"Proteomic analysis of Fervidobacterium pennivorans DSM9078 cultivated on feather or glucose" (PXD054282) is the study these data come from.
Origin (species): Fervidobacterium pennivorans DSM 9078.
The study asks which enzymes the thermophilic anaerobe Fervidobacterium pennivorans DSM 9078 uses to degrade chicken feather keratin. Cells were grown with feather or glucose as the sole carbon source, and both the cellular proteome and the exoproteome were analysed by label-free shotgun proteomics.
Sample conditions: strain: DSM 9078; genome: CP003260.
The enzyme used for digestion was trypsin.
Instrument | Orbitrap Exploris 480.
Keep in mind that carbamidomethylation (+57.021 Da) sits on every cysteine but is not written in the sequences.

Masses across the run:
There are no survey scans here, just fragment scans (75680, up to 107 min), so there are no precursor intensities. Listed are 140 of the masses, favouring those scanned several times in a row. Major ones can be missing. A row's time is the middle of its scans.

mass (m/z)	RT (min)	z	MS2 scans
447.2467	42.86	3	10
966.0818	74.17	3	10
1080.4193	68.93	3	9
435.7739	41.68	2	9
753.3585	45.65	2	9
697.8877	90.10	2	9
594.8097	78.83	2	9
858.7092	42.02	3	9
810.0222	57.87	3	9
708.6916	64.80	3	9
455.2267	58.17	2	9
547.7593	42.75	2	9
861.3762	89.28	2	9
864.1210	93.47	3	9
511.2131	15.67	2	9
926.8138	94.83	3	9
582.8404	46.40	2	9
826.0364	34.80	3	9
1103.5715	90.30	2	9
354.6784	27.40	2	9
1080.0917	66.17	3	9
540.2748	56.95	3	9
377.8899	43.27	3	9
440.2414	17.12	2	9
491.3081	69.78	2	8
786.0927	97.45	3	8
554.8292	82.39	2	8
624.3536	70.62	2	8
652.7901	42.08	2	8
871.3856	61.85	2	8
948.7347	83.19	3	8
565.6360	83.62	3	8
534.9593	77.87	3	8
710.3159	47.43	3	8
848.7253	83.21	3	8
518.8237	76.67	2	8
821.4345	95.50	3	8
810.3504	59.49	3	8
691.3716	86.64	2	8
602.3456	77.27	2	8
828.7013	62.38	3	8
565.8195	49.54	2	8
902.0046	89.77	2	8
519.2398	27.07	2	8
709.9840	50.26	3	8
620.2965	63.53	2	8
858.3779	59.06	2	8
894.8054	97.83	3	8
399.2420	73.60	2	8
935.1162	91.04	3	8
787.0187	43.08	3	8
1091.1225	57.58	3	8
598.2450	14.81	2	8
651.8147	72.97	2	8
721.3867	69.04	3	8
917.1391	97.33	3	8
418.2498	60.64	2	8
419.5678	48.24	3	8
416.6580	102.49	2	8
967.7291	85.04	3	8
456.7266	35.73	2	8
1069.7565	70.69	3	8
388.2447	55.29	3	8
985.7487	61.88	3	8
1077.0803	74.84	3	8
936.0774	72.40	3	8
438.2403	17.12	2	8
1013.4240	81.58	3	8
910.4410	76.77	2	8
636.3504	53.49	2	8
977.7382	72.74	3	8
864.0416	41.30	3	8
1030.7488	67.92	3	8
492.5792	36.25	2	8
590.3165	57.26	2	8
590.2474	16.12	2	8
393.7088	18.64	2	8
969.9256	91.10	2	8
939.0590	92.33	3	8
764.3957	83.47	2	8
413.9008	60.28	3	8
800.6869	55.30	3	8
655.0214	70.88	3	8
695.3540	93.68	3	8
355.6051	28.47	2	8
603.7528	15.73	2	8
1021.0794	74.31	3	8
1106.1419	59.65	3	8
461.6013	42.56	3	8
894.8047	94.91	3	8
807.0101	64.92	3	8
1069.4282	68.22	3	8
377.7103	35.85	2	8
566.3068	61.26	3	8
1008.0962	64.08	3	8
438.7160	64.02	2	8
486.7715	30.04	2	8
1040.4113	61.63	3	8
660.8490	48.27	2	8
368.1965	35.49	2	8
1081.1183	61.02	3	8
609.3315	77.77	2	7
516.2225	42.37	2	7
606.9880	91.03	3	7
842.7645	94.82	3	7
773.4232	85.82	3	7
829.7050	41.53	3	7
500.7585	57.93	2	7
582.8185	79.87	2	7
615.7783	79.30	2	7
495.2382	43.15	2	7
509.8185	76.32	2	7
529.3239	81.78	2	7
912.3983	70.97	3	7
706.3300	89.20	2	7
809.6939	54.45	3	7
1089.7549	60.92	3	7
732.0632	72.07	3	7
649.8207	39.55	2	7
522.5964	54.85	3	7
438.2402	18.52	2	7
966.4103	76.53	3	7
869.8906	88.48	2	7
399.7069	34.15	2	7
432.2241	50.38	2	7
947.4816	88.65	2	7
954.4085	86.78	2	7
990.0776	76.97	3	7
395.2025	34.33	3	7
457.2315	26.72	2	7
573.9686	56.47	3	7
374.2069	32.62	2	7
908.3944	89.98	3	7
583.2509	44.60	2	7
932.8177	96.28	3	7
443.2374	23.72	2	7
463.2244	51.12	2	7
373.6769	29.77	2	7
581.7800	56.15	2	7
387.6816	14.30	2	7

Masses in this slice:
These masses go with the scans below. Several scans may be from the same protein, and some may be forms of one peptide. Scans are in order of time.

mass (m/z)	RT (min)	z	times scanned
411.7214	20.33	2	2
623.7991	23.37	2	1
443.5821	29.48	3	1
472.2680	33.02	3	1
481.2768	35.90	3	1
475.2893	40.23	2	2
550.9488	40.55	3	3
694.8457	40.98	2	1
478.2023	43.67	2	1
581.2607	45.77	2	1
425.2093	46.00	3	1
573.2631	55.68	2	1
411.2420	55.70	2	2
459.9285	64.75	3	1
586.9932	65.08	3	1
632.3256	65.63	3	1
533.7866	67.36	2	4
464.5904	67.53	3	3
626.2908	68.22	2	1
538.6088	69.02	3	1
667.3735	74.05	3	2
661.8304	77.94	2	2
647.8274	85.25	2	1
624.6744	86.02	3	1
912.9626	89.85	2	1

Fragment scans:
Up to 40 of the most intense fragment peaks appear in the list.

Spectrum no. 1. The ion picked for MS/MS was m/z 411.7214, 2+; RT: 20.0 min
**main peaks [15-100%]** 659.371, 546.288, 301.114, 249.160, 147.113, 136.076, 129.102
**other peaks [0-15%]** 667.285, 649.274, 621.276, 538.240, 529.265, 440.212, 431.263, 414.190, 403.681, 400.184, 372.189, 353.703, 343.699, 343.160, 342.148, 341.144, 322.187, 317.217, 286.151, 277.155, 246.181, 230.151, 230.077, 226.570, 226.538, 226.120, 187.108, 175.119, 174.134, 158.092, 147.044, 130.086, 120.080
Possible sequences:
- YIDNAVK [very high, 99%]
Protein: Uncharacterized protein (Ferpe_1340, H9UD24)
Annotation: 129.10 (y(1)-H2O), 130.09 (y(1)-NH3), 136.08 (Y immonium), 147.11 (y(1)), 230.08 (DN internal), 246.18 (y(2)), 249.16 (a(2)), 277.16 (b(2)), 301.11 (DNA internal), 317.22 (y(3)), 343.16 (IDN internal), 400.18 (DNAV internal), 431.26 (y(4)), 529.27 (y(5)-NH3), 546.29 (y(5)), 659.37 (y(6))

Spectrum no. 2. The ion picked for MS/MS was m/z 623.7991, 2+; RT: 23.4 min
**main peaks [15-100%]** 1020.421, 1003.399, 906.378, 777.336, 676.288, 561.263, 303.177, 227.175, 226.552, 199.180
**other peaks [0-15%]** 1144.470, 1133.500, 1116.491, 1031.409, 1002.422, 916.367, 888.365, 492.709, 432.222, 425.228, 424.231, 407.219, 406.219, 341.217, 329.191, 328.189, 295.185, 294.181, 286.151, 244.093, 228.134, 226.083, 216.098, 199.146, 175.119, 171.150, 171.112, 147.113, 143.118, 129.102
Possible sequences:
- LLNETDEEQR [very high, 99%]
Protein: Uncharacterized protein (Ferpe_1340, H9UD24)
Annotation: 175.12 (y(1)), 199.18 (a(2)), 216.10 (NE-CO internal), 226.08 (NE-H2O internal), 227.18 (b(2)), 228.13 (LN internal), 244.09 (NE internal), 286.15 (y(2)-NH3), 303.18 (y(2)), 341.22 (b(3)), 432.22 (y(3)), 561.26 (y(4)), 676.29 (y(5)), 777.34 (y(6)), 888.37 (y(7)-H2O), 906.38 (y(7)), 1003.40 (y(8)-NH3), 1020.42 (y(8)), 1133.50 (y(9))

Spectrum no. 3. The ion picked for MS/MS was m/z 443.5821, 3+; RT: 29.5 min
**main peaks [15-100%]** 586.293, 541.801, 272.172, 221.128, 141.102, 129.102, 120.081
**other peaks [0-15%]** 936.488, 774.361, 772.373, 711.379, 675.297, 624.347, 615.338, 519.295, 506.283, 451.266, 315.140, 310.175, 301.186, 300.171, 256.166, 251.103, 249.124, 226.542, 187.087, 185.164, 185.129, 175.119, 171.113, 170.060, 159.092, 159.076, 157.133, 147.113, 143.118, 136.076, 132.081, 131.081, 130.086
Possible sequences:
- AGEHKELLLYR [very low, 20%]
- ALEAGVDAVANAVK at M+1 [very low, 10%]
Protein: 2-C-methyl-D-erythritol 2,4-cyclodiphosphate synthase (ispF, H9U9N6), if the peptide is right
Annotation (top candidate): 136.08 (Y immonium), 175.12 (y(1)), 451.27 (y(3))

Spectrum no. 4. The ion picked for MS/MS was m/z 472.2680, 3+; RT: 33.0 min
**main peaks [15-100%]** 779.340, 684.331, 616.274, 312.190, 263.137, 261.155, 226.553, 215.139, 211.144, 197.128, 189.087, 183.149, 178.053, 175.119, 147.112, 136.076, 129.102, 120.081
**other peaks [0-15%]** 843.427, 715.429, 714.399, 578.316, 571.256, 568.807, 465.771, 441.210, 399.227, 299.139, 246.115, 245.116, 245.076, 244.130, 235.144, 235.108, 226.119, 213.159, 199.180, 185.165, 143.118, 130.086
Possible sequences:
- ELELTNAQQIKK [low, 55%]
Protein: Anti-sigma factor antagonist (Ferpe_0996, H9UC62), if the peptide is right
Annotation: 129.10 (y(1)-H2O), 130.09 (y(1)-NH3), 147.11 (y(1)), 215.14 (a(2)), 465.77 (y(8)++), 578.32 (y(10)-NH3++)

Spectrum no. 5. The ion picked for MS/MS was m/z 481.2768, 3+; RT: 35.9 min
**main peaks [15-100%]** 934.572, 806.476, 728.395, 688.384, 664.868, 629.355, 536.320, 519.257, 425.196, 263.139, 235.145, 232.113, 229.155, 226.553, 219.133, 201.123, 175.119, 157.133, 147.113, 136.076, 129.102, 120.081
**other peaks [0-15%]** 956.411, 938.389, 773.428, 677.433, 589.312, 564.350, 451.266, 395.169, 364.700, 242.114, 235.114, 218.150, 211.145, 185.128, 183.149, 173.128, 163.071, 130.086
Possible sequences:
- LAGEHKELLLYR [very high, 99%]
Protein: 2-C-methyl-D-erythritol 2,4-cyclodiphosphate synthase (ispF, H9U9N6)
Annotation: 136.08 (Y immonium), 157.13 (a(2)), 175.12 (y(1)), 185.13 (b(2)), 395.17 (AGEH internal), 451.27 (y(3)), 536.32 (y(8)++), 564.35 (y(4)), 629.36 (y(10)++), 664.87 (y(11)++), 677.43 (y(5)), 806.48 (y(6)), 934.57 (y(7))

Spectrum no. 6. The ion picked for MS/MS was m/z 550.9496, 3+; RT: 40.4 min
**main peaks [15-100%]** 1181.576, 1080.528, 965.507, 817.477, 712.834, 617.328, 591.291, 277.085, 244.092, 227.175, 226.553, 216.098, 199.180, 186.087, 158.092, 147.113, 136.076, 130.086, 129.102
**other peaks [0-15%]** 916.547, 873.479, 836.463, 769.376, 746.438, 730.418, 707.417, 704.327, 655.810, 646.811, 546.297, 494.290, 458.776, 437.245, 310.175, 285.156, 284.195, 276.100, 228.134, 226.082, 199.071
Compared with scan 2, the neutral mass is about 404.24 Da heavier. The peaks in common include that scan's b(2). Moved by the same mass: scan 2's y(2) to 707.42 (y(5) here), y(3) to 836.46 (y(6) here), y(4) to 965.51 (y(7) here), y(5) to 1080.53 (y(8) here), y(6) to 1181.58 (y(9) here).
Possible sequences:
- LLNETDEEQRLYK [very high, 99%]
Protein: Uncharacterized protein (Ferpe_1340, H9UD24)
Annotation: 129.10 (y(1)-H2O), 130.09 (y(1)-NH3), 136.08 (Y immonium), 147.11 (y(1)), 199.18 (a(2)), 216.10 (NE-CO internal), 226.08 (NE-H2O internal), 227.18 (b(2)), 228.13 (LN internal), 244.09 (NE internal), 310.18 (y(2)), 591.29 (y(9)++), 646.81 (y(10)-H2O++), 655.81 (y(10)++), 704.33 (y(11)-NH3++), 707.42 (y(5)), 712.83 (y(11)++), 769.38 (y(12)++), 836.46 (y(6)), 965.51 (y(7)), 1080.53 (y(8)), 1181.58 (y(9))

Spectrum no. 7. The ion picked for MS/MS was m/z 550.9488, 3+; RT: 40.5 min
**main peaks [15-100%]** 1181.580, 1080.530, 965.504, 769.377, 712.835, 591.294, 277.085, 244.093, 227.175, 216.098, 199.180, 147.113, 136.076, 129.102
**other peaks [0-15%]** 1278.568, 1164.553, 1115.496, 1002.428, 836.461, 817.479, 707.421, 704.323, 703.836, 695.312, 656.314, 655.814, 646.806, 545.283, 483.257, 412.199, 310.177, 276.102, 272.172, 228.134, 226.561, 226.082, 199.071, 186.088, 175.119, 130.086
Same precursor as scan 6 and at about the same time. Recurring here: scan 6's y(6), y(7), y(8), y(9), y(9)++, y(10)++, y(11)++ and y(12)++.
Possible sequences:
- LLNETDEEQRLYK [very high, 99%]
Protein: Uncharacterized protein (Ferpe_1340, H9UD24)
Annotation: 129.10 (y(1)-H2O), 130.09 (y(1)-NH3), 136.08 (Y immonium), 147.11 (y(1)), 199.18 (a(2)), 216.10 (NE-CO internal), 226.08 (NE-H2O internal), 227.18 (b(2)), 228.13 (LN internal), 244.09 (NE internal), 310.18 (y(2)), 483.26 (y(7)++), 591.29 (y(9)++), 646.81 (y(10)-H2O++), 655.81 (y(10)++), 656.31 (y(10)++ M+1), 703.84 (y(11)-H2O++), 704.32 (y(11)-NH3++), 707.42 (y(5)), 712.84 (y(11)++), 769.38 (y(12)++), 836.46 (y(6)), 965.50 (y(7)), 1080.53 (y(8)), 1164.55 (y(9)-NH3), 1181.58 (y(9))

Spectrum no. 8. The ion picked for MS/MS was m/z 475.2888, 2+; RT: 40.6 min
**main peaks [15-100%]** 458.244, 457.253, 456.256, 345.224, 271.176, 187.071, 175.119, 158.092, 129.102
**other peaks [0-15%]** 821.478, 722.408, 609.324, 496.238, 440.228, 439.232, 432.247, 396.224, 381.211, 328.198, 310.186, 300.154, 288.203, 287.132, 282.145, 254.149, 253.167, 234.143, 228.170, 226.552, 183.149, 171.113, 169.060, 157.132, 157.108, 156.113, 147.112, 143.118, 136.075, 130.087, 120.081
Possible sequences:
- KVILDFSK [high, 90%]
Protein: Anti-sigma factor antagonist (Ferpe_0996, H9UC62)
Annotation: 120.08 (F immonium), 129.10 (y(1)-H2O), 130.09 (y(1)-NH3), 147.11 (y(1)), 228.17 (b(2)), 234.14 (y(2)), 381.21 (y(3)), 496.24 (y(4)), 609.32 (y(5)), 722.41 (y(6)), 821.48 (y(7))

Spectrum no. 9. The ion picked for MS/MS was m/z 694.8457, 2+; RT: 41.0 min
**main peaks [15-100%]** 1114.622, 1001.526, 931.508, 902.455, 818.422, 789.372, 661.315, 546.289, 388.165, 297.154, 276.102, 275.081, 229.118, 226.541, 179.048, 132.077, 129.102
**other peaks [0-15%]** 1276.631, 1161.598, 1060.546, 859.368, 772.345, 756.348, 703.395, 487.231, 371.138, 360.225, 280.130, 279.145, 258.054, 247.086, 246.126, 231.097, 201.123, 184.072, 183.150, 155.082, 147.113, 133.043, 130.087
Possible sequences:
- NCIVLQDGENVK [very high, 99%]
Protein: 2-C-methyl-D-erythritol 2,4-cyclodiphosphate synthase (ispF, H9U9N6)
Annotation: 129.10 (y(1)-H2O), 130.09 (y(1)-NH3), 133.04 (C(cam) immonium), 147.11 (y(1)), 247.09 (a(2)), 258.05 (b(2)-NH3), 275.08 (b(2)), 360.23 (y(3)), 371.14 (b(3)-NH3), 388.17 (b(3)), 487.23 (b(4)), 546.29 (y(5)), 661.32 (y(6)), 772.35 (y(7)-NH3), 789.37 (y(7)), 902.46 (y(8)), 1001.53 (y(9)), 1114.62 (y(10))

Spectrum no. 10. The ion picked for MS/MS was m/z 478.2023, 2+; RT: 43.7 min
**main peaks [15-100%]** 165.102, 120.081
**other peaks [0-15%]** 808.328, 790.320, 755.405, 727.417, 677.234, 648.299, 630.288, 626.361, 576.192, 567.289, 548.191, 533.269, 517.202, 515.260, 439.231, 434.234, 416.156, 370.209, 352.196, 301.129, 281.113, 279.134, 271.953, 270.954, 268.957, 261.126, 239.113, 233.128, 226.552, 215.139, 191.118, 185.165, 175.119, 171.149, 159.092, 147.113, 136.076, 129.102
Possible sequences:
- FCDYHTL [very high, 98%]
Protein: 2-C-methyl-D-erythritol 2,4-cyclodiphosphate synthase (ispF, H9U9N6)
Annotation: 120.08 (F immonium), 136.08 (Y immonium), 215.14 (y(2)-H2O), 239.11 (HT internal), 301.13 (YH internal), 352.20 (y(3)-H2O), 370.21 (y(3)), 416.16 (DYH internal), 515.26 (y(4)-H2O), 517.20 (DYHT internal), 533.27 (y(4)), 630.29 (y(5)-H2O), 648.30 (y(5)), 790.32 (y(6)-H2O), 808.33 (y(6))

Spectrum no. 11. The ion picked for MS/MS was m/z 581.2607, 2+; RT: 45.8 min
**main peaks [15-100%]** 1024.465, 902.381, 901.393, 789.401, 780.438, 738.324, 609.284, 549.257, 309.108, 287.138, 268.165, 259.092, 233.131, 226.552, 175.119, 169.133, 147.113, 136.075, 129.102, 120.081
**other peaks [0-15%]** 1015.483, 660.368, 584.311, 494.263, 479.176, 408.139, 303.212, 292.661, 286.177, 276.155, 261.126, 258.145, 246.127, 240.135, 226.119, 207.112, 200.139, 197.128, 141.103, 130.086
Possible sequences:
- M(ox)IYEDAFEK [very high, 99%]
Protein: Anti-sigma factor antagonist (Ferpe_0996, H9UC62)
Annotation: 120.08 (F immonium), 129.10 (y(1)-H2O), 130.09 (y(1)-NH3), 136.08 (Y immonium), 147.11 (y(1)), 197.13 (b(2)-CH4SO), 233.13 (a(2)), 258.15 (y(2)-H2O), 261.13 (b(2)), 276.16 (y(2)), 408.14 (YED internal), 479.18 (YEDA internal), 494.26 (y(4)), 549.26 (precursor-CH4SO++), 609.28 (y(5)), 738.32 (y(6)), 901.39 (y(7))

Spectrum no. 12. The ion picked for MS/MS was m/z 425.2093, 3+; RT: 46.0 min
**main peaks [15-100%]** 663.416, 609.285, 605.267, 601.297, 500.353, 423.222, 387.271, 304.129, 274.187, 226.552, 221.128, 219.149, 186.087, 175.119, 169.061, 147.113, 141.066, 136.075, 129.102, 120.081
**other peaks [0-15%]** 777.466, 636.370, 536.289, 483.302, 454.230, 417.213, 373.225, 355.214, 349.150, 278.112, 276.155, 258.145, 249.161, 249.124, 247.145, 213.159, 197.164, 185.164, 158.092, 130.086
Against scan 11, the neutral mass is about 112.10 Da heavier. Shared peaks include scan 11's y(1), y(2) and y(5). Moved by the same mass: that scan's b(2) to 373.23 (b(3) here).
Possible sequences:
- KMIYEDAFEK [very high, 99%]
Protein: Anti-sigma factor antagonist (Ferpe_0996, H9UC62)
Annotation: 120.08 (F immonium), 129.10 (y(1)-H2O), 130.09 (y(1)-NH3), 136.08 (Y immonium), 147.11 (y(1)), 258.15 (y(2)-H2O), 276.16 (y(2)), 355.21 (b(3)-H2O), 373.23 (b(3)), 423.22 (y(3)), 536.29 (b(4)), 609.29 (y(5))

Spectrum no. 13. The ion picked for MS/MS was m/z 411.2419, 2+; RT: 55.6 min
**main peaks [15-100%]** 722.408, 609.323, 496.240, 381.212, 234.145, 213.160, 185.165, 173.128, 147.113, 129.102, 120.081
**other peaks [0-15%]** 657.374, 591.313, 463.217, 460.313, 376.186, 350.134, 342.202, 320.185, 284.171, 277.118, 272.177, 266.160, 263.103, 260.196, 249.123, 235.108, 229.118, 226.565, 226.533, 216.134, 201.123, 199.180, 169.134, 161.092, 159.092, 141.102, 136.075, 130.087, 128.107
Relative to scan 8, the neutral mass is about 128.09 Da lighter. Recurring here: that scan's y(1), y(2), y(3), y(4), y(5) and y(6).
Possible sequences:
- VILDFSK [very high, 98%]
Protein: Anti-sigma factor antagonist (Ferpe_0996, H9UC62)
Annotation: 120.08 (F immonium), 129.10 (y(1)-H2O), 130.09 (y(1)-NH3), 147.11 (y(1)), 185.17 (a(2)), 201.12 (LD-CO internal), 213.16 (b(2)), 216.13 (y(2)-H2O), 229.12 (LD internal), 234.15 (y(2)), 235.11 (FS internal), 263.10 (DF internal), 342.20 (ILD internal), 350.13 (DFS internal), 376.19 (LDF internal), 381.21 (y(3)), 463.22 (LDFS internal), 496.24 (y(4)), 591.31 (y(5)-H2O), 609.32 (y(5)), 722.41 (y(6))

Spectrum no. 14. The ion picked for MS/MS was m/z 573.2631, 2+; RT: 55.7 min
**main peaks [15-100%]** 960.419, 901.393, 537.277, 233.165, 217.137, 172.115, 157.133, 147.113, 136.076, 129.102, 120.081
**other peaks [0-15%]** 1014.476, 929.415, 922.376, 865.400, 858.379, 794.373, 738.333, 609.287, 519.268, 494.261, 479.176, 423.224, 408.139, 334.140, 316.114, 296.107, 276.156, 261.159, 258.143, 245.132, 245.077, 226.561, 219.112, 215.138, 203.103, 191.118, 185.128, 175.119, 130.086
Against scan 11, the neutral mass is about 16.00 Da lighter. Recurring here: scan 11's y(1), y(2), y(4), y(5), y(6) and y(7). Moved by the same mass: scan 11's b(2) to 245.13.
Possible sequences:
- MIYEDAFEK [very high, 99%]
Protein: Anti-sigma factor antagonist (Ferpe_0996, H9UC62)
Annotation: 120.08 (F immonium), 129.10 (y(1)-H2O), 130.09 (y(1)-NH3), 136.08 (Y immonium), 147.11 (y(1)), 191.12 (AF-CO internal), 217.14 (a(2)), 219.11 (AF internal), 245.08 (ED internal), 245.13 (b(2)), 258.14 (y(2)-H2O), 276.16 (y(2)), 316.11 (EDA internal), 334.14 (DAF internal), 408.14 (YED internal), 423.22 (y(3)), 479.18 (YEDA internal), 494.26 (y(4)), 609.29 (y(5)), 738.33 (y(6)), 901.39 (y(7)), 1014.48 (y(8))

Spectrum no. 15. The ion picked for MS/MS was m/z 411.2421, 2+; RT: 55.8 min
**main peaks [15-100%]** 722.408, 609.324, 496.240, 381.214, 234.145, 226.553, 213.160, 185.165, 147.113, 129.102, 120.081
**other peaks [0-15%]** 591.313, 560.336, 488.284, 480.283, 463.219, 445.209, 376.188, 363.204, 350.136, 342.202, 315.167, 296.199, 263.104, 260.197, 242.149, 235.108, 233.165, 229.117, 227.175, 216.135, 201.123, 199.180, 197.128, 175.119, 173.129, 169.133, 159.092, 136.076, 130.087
The same precursor as scan 13 and at about the same time. The peaks in common include that scan's b(2), y(1), y(2), y(3), y(4), y(5) and y(6).
Possible sequences:
- VILDFSK [very high, 98%]
Protein: Anti-sigma factor antagonist (Ferpe_0996, H9UC62)
Annotation: 120.08 (F immonium), 129.10 (y(1)-H2O), 130.09 (y(1)-NH3), 147.11 (y(1)), 185.17 (a(2)), 199.18 (IL-CO internal), 201.12 (LD-CO internal), 213.16 (b(2)), 216.14 (y(2)-H2O), 227.18 (IL internal), 229.12 (LD internal), 234.15 (y(2)), 235.11 (FS internal), 263.10 (DF internal), 342.20 (ILD internal), 350.14 (DFS internal), 363.20 (y(3)-H2O), 376.19 (LDF internal), 381.21 (y(3)), 463.22 (LDFS internal), 496.24 (y(4)), 591.31 (y(5)-H2O), 609.32 (y(5)), 722.41 (y(6))

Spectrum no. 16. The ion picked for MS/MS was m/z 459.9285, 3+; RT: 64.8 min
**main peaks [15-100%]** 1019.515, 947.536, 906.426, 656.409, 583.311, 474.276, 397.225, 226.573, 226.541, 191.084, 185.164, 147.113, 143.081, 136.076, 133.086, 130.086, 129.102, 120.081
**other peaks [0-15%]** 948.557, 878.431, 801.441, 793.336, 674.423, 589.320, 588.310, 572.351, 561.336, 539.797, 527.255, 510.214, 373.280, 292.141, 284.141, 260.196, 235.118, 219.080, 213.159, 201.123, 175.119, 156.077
Possible sequences:
- VISMGPHPWLIK [very high, 99%]
Protein: Uncharacterized protein (Ferpe_1340, H9UD24)
Annotation: 129.10 (y(1)-H2O), 130.09 (y(1)-NH3), 147.11 (y(1)), 185.16 (a(2)), 213.16 (b(2)), 260.20 (y(2)), 292.14 (GPH internal), 373.28 (y(3)), 397.23 (PWL internal), 474.28 (y(8)++), 539.80 (y(9)++), 583.31 (y(10)++), 656.41 (y(5)), 947.54 (y(8))

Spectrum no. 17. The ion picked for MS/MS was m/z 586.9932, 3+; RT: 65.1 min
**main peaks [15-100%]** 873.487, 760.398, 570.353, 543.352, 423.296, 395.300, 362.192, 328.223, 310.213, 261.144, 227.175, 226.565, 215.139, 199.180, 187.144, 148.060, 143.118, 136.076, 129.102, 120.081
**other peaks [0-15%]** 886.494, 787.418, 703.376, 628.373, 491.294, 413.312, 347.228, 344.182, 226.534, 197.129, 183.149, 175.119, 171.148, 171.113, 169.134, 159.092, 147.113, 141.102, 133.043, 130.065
Possible sequences:
- ISEKLESVLGCPVSIK [high, 90%]
Protein: 2-C-methyl-D-erythritol 2,4-cyclodiphosphate synthase (ispF, H9U9N6)
Annotation: 129.10 (y(1)-H2O), 133.04 (C(cam) immonium), 147.11 (y(1)), 215.14 (y(4)-NH3++), 347.23 (y(3)), 543.35 (y(5)), 703.38 (y(6)), 760.40 (y(7)), 787.42 (b(7)), 873.49 (y(8)), 886.49 (b(8))

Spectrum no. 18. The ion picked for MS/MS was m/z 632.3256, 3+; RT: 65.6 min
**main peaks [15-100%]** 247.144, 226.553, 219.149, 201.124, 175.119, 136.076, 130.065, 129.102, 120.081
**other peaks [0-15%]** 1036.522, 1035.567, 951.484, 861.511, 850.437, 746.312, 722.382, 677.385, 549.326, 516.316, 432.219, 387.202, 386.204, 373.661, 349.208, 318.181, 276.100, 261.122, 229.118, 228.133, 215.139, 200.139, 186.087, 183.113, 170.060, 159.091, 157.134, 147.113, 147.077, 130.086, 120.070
Possible sequences: unassigned

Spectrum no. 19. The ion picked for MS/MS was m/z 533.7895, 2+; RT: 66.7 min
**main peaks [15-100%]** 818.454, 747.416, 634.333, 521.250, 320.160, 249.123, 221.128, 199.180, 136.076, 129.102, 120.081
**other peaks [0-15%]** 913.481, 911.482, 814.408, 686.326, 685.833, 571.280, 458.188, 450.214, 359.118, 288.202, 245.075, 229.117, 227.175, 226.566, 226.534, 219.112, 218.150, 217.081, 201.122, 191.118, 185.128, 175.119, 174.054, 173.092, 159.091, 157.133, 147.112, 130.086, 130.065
Possible sequences:
- TFALIASGMR [very high, 99%]
Protein: Uncharacterized protein (Ferpe_1340, H9UD24)
Annotation: 120.08 (F immonium), 157.13 (AL-CO internal), 175.12 (y(1)), 185.13 (AL internal), 191.12 (FA-CO internal), 199.18 (LI-CO internal), 219.11 (FA internal), 221.13 (a(2)), 227.18 (LI internal), 249.12 (b(2)), 320.16 (b(3)), 450.21 (y(4)), 521.25 (y(5)), 634.33 (y(6)), 747.42 (y(7)), 818.45 (y(8))

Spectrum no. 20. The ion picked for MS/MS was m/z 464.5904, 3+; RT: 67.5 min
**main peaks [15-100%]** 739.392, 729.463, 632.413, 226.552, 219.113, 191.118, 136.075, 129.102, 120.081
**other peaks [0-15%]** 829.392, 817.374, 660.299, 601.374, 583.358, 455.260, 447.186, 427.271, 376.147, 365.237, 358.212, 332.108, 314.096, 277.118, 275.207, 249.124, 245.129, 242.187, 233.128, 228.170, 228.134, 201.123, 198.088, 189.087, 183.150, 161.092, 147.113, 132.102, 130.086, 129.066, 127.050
Possible sequences:
- AFESDIPPFLKK [high, 90%]
Protein: 2-C-methyl-D-erythritol 2,4-cyclodiphosphate synthase (ispF, H9U9N6)
Annotation: 120.08 (F immonium), 129.10 (y(1)-H2O), 130.09 (y(1)-NH3), 147.11 (y(1)), 191.12 (a(2)), 219.11 (b(2)), 242.19 (LK internal), 245.13 (PF internal), 249.12 (FE-CO internal), 275.21 (y(2)), 277.12 (FE internal), 314.10 (ESD-H2O internal), 332.11 (ESD internal), 358.21 (PFL internal), 365.24 (y(6)++), 583.36 (PPFLK internal), 632.41 (y(5)), 729.46 (y(6))

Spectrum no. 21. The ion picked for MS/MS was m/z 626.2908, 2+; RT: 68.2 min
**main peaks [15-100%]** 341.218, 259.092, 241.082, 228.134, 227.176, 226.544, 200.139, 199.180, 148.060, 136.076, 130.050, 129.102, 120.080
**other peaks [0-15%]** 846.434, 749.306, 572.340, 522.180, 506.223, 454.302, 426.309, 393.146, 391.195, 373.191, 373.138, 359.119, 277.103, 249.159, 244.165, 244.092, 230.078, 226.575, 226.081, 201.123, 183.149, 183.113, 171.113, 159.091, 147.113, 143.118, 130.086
Possible sequences:
- ILNIYDNEEE [very high, 99%]
Protein: Anti-sigma factor antagonist (Ferpe_0996, H9UC62)
Annotation: 130.05 (y(1)-H2O), 136.08 (Y immonium), 148.06 (y(1)), 199.18 (a(2)), 200.14 (LN-CO internal), 226.08 (NE-H2O internal), 227.18 (b(2)), 228.13 (LN internal), 230.08 (DN internal), 244.09 (NE internal), 259.09 (y(2)-H2O), 277.10 (y(2)), 341.22 (b(3)), 359.12 (DNE internal), 373.14 (NEE internal), 391.20 (NIY internal), 426.31 (a(4)), 454.30 (b(4)), 506.22 (NIYD internal), 522.18 (YDNE internal), 846.43 (b(7))

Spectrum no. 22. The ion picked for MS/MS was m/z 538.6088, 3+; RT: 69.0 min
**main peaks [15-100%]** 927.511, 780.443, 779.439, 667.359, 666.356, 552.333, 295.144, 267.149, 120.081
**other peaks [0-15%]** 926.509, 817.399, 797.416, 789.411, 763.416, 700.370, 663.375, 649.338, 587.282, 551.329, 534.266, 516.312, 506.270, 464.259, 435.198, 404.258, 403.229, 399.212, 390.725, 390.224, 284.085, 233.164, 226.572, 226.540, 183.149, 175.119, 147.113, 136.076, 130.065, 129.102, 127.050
Possible sequences:
- YRDVPWPLYNYK [high, 90%]
Protein: Uncharacterized protein (Ferpe_1340, H9UD24)
Annotation: 129.10 (y(1)-H2O), 136.08 (Y immonium), 147.11 (y(1)), 399.21 (y(6)++), 435.20 (b(3)), 506.27 (a(4)), 534.27 (b(4)), 587.28 (y(4)), 700.37 (y(5)), 797.42 (y(6)), 817.40 (b(6))

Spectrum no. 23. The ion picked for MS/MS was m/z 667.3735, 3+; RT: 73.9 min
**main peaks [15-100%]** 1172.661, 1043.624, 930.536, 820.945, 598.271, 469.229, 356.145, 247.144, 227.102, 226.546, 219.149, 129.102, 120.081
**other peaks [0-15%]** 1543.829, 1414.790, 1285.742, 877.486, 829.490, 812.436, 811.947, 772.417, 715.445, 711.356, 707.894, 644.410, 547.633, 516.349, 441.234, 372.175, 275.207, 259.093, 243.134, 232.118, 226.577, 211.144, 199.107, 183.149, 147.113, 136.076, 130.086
Possible sequences:
- FVIPEELELTNAQQIKK [very high, 99%]
Protein: Anti-sigma factor antagonist (Ferpe_0996, H9UC62)
Annotation: 120.08 (F immonium), 129.10 (y(1)-H2O), 130.09 (y(1)-NH3), 147.11 (y(1)), 183.15 (IP-CO internal), 199.11 (PE-CO internal), 211.14 (IP internal), 219.15 (a(2)), 227.10 (PE internal), 243.13 (EL internal), 247.14 (b(2)), 259.09 (EE internal), 275.21 (y(2)), 356.15 (PEE internal), 372.18 (EEL internal), 469.23 (IPEE internal), 516.35 (y(4)), 547.63 (y(14)+++), 598.27 (PEELE internal), 644.41 (y(5)), 707.89 (y(12)++), 711.36 (PEELEL internal), 715.45 (y(6)), 772.42 (y(13)++), 811.95 (y(14)-H2O++), 812.44 (y(14)-NH3++), 820.95 (y(14)++), 829.49 (y(7)), 877.49 (y(15)++), 930.54 (y(8)), 1043.62 (y(9)), 1172.66 (y(10)), 1285.74 (y(11)), 1414.79 (y(12)), 1543.83 (y(13))

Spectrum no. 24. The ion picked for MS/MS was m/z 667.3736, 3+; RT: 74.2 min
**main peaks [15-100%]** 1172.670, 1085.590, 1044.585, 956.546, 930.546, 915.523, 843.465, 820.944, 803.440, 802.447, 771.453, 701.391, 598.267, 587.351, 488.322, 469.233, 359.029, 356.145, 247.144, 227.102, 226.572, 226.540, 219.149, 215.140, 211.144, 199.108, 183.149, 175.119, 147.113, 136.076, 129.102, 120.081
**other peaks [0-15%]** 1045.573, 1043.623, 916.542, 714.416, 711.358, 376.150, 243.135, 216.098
Possible sequences:
- KFVIPEELELTNAQQIK [very high, 99%]
Protein: Anti-sigma factor antagonist (Ferpe_0996, H9UC62)
Annotation: 120.08 (F immonium), 129.10 (y(1)-H2O), 147.11 (y(1)), 356.15 (PEE internal), 469.23 (IPEE internal), 488.32 (b(4)), 587.35 (y(5)), 701.39 (y(6)), 711.36 (PEELEL internal), 714.42 (b(6)), 802.45 (y(7)), 843.47 (b(7)), 915.52 (y(8)), 956.55 (b(8)), 1085.59 (b(9))

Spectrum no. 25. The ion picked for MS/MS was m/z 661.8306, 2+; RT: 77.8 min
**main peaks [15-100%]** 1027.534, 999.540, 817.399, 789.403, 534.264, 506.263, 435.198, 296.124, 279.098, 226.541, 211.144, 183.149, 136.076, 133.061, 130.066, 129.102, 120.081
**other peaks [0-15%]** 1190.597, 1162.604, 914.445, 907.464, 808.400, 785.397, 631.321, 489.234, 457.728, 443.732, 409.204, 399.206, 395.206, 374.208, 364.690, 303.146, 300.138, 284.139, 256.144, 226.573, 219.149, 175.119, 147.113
Relative to scan 22, this peptide measures about 291.16 Da lighter. The peaks in common include scan 22's b(3), b(4) and b(6). Moved by the same mass: scan 22's y(4) to 296.12 (y(2) here), y(5) to 409.20 (y(3) here), y(6) to 506.26 (y(4) here).
Possible sequences:
- YRDVPWPLYN [very high, 99%]
Protein: Uncharacterized protein (Ferpe_1340, H9UD24)
Annotation: 133.06 (y(1)), 136.08 (Y immonium), 183.15 (PL-CO internal), 211.14 (PL internal), 256.14 (PW-CO internal), 279.10 (y(2)-NH3), 284.14 (PW internal), 296.12 (y(2)), 303.15 (b(2)-NH3), 374.21 (PLY internal), 409.20 (y(3)), 435.20 (b(3)), 457.73 (b(7)++), 489.23 (y(4)-NH3), 506.26 (y(4)), 534.26 (b(4)), 631.32 (b(5)), 789.40 (a(6)), 817.40 (b(6)), 914.45 (b(7)), 999.54 (a(8)), 1027.53 (b(8)), 1162.60 (a(9)), 1190.60 (b(9))

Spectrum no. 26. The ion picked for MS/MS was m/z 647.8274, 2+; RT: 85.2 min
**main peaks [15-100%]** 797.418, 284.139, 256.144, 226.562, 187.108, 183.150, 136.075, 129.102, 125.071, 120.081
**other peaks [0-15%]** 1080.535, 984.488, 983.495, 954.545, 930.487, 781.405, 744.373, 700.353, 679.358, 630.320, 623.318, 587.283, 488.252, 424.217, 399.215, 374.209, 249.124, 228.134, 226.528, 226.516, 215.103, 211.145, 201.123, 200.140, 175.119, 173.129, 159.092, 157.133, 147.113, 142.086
Against scan 22, this peptide measures about 319.16 Da lighter. Recurring here: that scan's y(1), y(4), y(6) and y(6)++. Moved by the same mass: scan 22's b(4) to 215.10 (b(2) here).
Possible sequences:
- DVPWPLYNYK [very high, 99%]
Protein: Uncharacterized protein (Ferpe_1340, H9UD24)
Annotation: 129.10 (y(1)-H2O), 136.08 (Y immonium), 147.11 (y(1)), 159.09 (W immonium), 187.11 (a(2)), 215.10 (b(2)), 374.21 (PLY internal), 399.22 (y(6)++), 424.22 (y(3)), 488.25 (PLYN internal), 587.28 (y(4)), 797.42 (y(6)), 983.50 (y(7)), 1080.54 (y(8))

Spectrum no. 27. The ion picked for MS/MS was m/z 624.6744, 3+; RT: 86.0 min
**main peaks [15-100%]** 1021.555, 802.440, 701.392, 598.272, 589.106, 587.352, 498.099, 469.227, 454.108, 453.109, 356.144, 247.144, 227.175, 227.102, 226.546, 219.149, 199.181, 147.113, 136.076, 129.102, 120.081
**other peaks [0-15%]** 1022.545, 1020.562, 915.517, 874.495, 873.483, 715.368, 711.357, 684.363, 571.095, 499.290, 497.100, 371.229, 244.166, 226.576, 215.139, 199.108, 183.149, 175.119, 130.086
Against scan 23, the neutral mass is about 128.10 Da lighter. Recurring here: that scan's b(2) and y(1). Shifted by that mass: scan 23's y(6) to 587.35 (y(5) here), y(7) to 701.39 (y(6) here), y(8) to 802.44 (y(7) here), y(9) to 915.52 (y(8) here).
Possible sequences:
- FVIPEELELTNAQQIK [moderate, 80%]
- FILPDELELTNAQQIK [very low, 10%]
Protein: Anti-sigma factor antagonist (Ferpe_0996, H9UC62), if the peptide is right
Annotation (top candidate): 120.08 (F immonium), 129.10 (y(1)-H2O), 130.09 (y(1)-NH3), 147.11 (y(1)), 219.15 (a(2)), 247.14 (b(2)), 356.14 (PEE internal), 371.23 (y(3)-NH3), 469.23 (IPEE internal), 499.29 (y(4)-NH3), 587.35 (y(5)), 598.27 (PEELE internal), 684.36 (y(6)-NH3), 701.39 (y(6)), 711.36 (PEELEL internal), 715.37 (b(6)), 802.44 (y(7)), 915.52 (y(8))

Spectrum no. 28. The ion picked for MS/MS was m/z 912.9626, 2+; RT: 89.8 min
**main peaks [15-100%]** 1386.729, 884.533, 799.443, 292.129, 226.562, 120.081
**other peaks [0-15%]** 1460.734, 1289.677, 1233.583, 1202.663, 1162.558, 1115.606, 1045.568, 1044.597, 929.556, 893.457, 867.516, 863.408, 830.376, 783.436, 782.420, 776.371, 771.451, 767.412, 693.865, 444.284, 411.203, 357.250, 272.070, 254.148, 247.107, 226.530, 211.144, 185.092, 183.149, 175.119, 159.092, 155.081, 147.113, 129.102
Possible sequences:
- SGFFPSSADCVIISPIK [very high, 99%]
Protein: 2-C-methyl-D-erythritol 2,4-cyclodiphosphate synthase (ispF, H9U9N6)
Annotation: 120.08 (F immonium), 129.10 (y(1)-H2O), 147.11 (y(1)), 292.13 (b(3)), 357.25 (y(3)), 444.28 (y(4)), 693.87 (y(13)++), 767.41 (y(14)++), 929.56 (y(8)), 1115.61 (y(10)), 1202.66 (y(11)), 1289.68 (y(12)), 1386.73 (y(13))

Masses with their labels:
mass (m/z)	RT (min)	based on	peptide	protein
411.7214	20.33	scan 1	YIDNAVK	Uncharacterized protein (H9UD24)
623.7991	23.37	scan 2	LLNETDEEQR	Uncharacterized protein (H9UD24)
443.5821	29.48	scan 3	AGEHKELLLYR (only a guess)	ispF, if the peptide is right
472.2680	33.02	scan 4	ELELTNAQQIKK (uncertain)	Anti-sigma factor antagonist (H9UC62), if the peptide is right
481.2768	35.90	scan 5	LAGEHKELLLYR	ispF
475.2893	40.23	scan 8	KVILDFSK	Anti-sigma factor antagonist (H9UC62)
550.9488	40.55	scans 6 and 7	LLNETDEEQRLYK	Uncharacterized protein (H9UD24)
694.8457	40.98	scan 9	NCIVLQDGENVK	ispF
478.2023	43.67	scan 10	FCDYHTL	ispF
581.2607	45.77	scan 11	M(ox)IYEDAFEK	Anti-sigma factor antagonist (H9UC62)
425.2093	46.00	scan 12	KMIYEDAFEK	Anti-sigma factor antagonist (H9UC62)
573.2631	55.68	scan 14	MIYEDAFEK	Anti-sigma factor antagonist (H9UC62)
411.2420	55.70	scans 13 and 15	VILDFSK	Anti-sigma factor antagonist (H9UC62)
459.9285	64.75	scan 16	VISMGPHPWLIK	Uncharacterized protein (H9UD24)
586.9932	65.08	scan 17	ISEKLESVLGCPVSIK	ispF
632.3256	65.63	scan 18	unassigned	-
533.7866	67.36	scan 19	TFALIASGMR	Uncharacterized protein (H9UD24)
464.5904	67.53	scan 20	AFESDIPPFLKK	ispF
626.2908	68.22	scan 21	ILNIYDNEEE	Anti-sigma factor antagonist (H9UC62)
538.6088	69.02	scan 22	YRDVPWPLYNYK	Uncharacterized protein (H9UD24)
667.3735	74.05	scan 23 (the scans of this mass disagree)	FVIPEELELTNAQQIKK	Anti-sigma factor antagonist (H9UC62)
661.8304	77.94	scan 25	YRDVPWPLYN	Uncharacterized protein (H9UD24)
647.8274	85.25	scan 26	DVPWPLYNYK	Uncharacterized protein (H9UD24)
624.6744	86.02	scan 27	FVIPEELELTNAQQIK (uncertain)	Anti-sigma factor antagonist (H9UC62), if the peptide is right
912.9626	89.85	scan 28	SGFFPSSADCVIISPIK	ispF

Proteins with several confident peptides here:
- Scans 1, 2, 6, 7, 16, 19, 22, 25 and 26: 8 peptides of Uncharacterized protein (Ferpe_1340, H9UD24). These scans cover residues 140-181 and 224-235 of its 252 residues.
- Scans 5, 9, 10, 17, 20 and 28: 6 peptides of 2-C-methyl-D-erythritol 2,4-cyclodiphosphate synthase (ispF, H9U9N6). These scans cover residues 41-64, 118-129, 170-176, 260-276 and 284-299 of its 326 residues. Scan 3 may belong here too.
- Scans 8, 11, 12, 13, 14, 15, 21, 23 and 24: 7 peptides of Anti-sigma factor antagonist (Ferpe_0996, H9UC62). These scans cover residues 11-37, 41-48 and 95-104 of its 111 residues. Scans 4 and 27 may belong here too.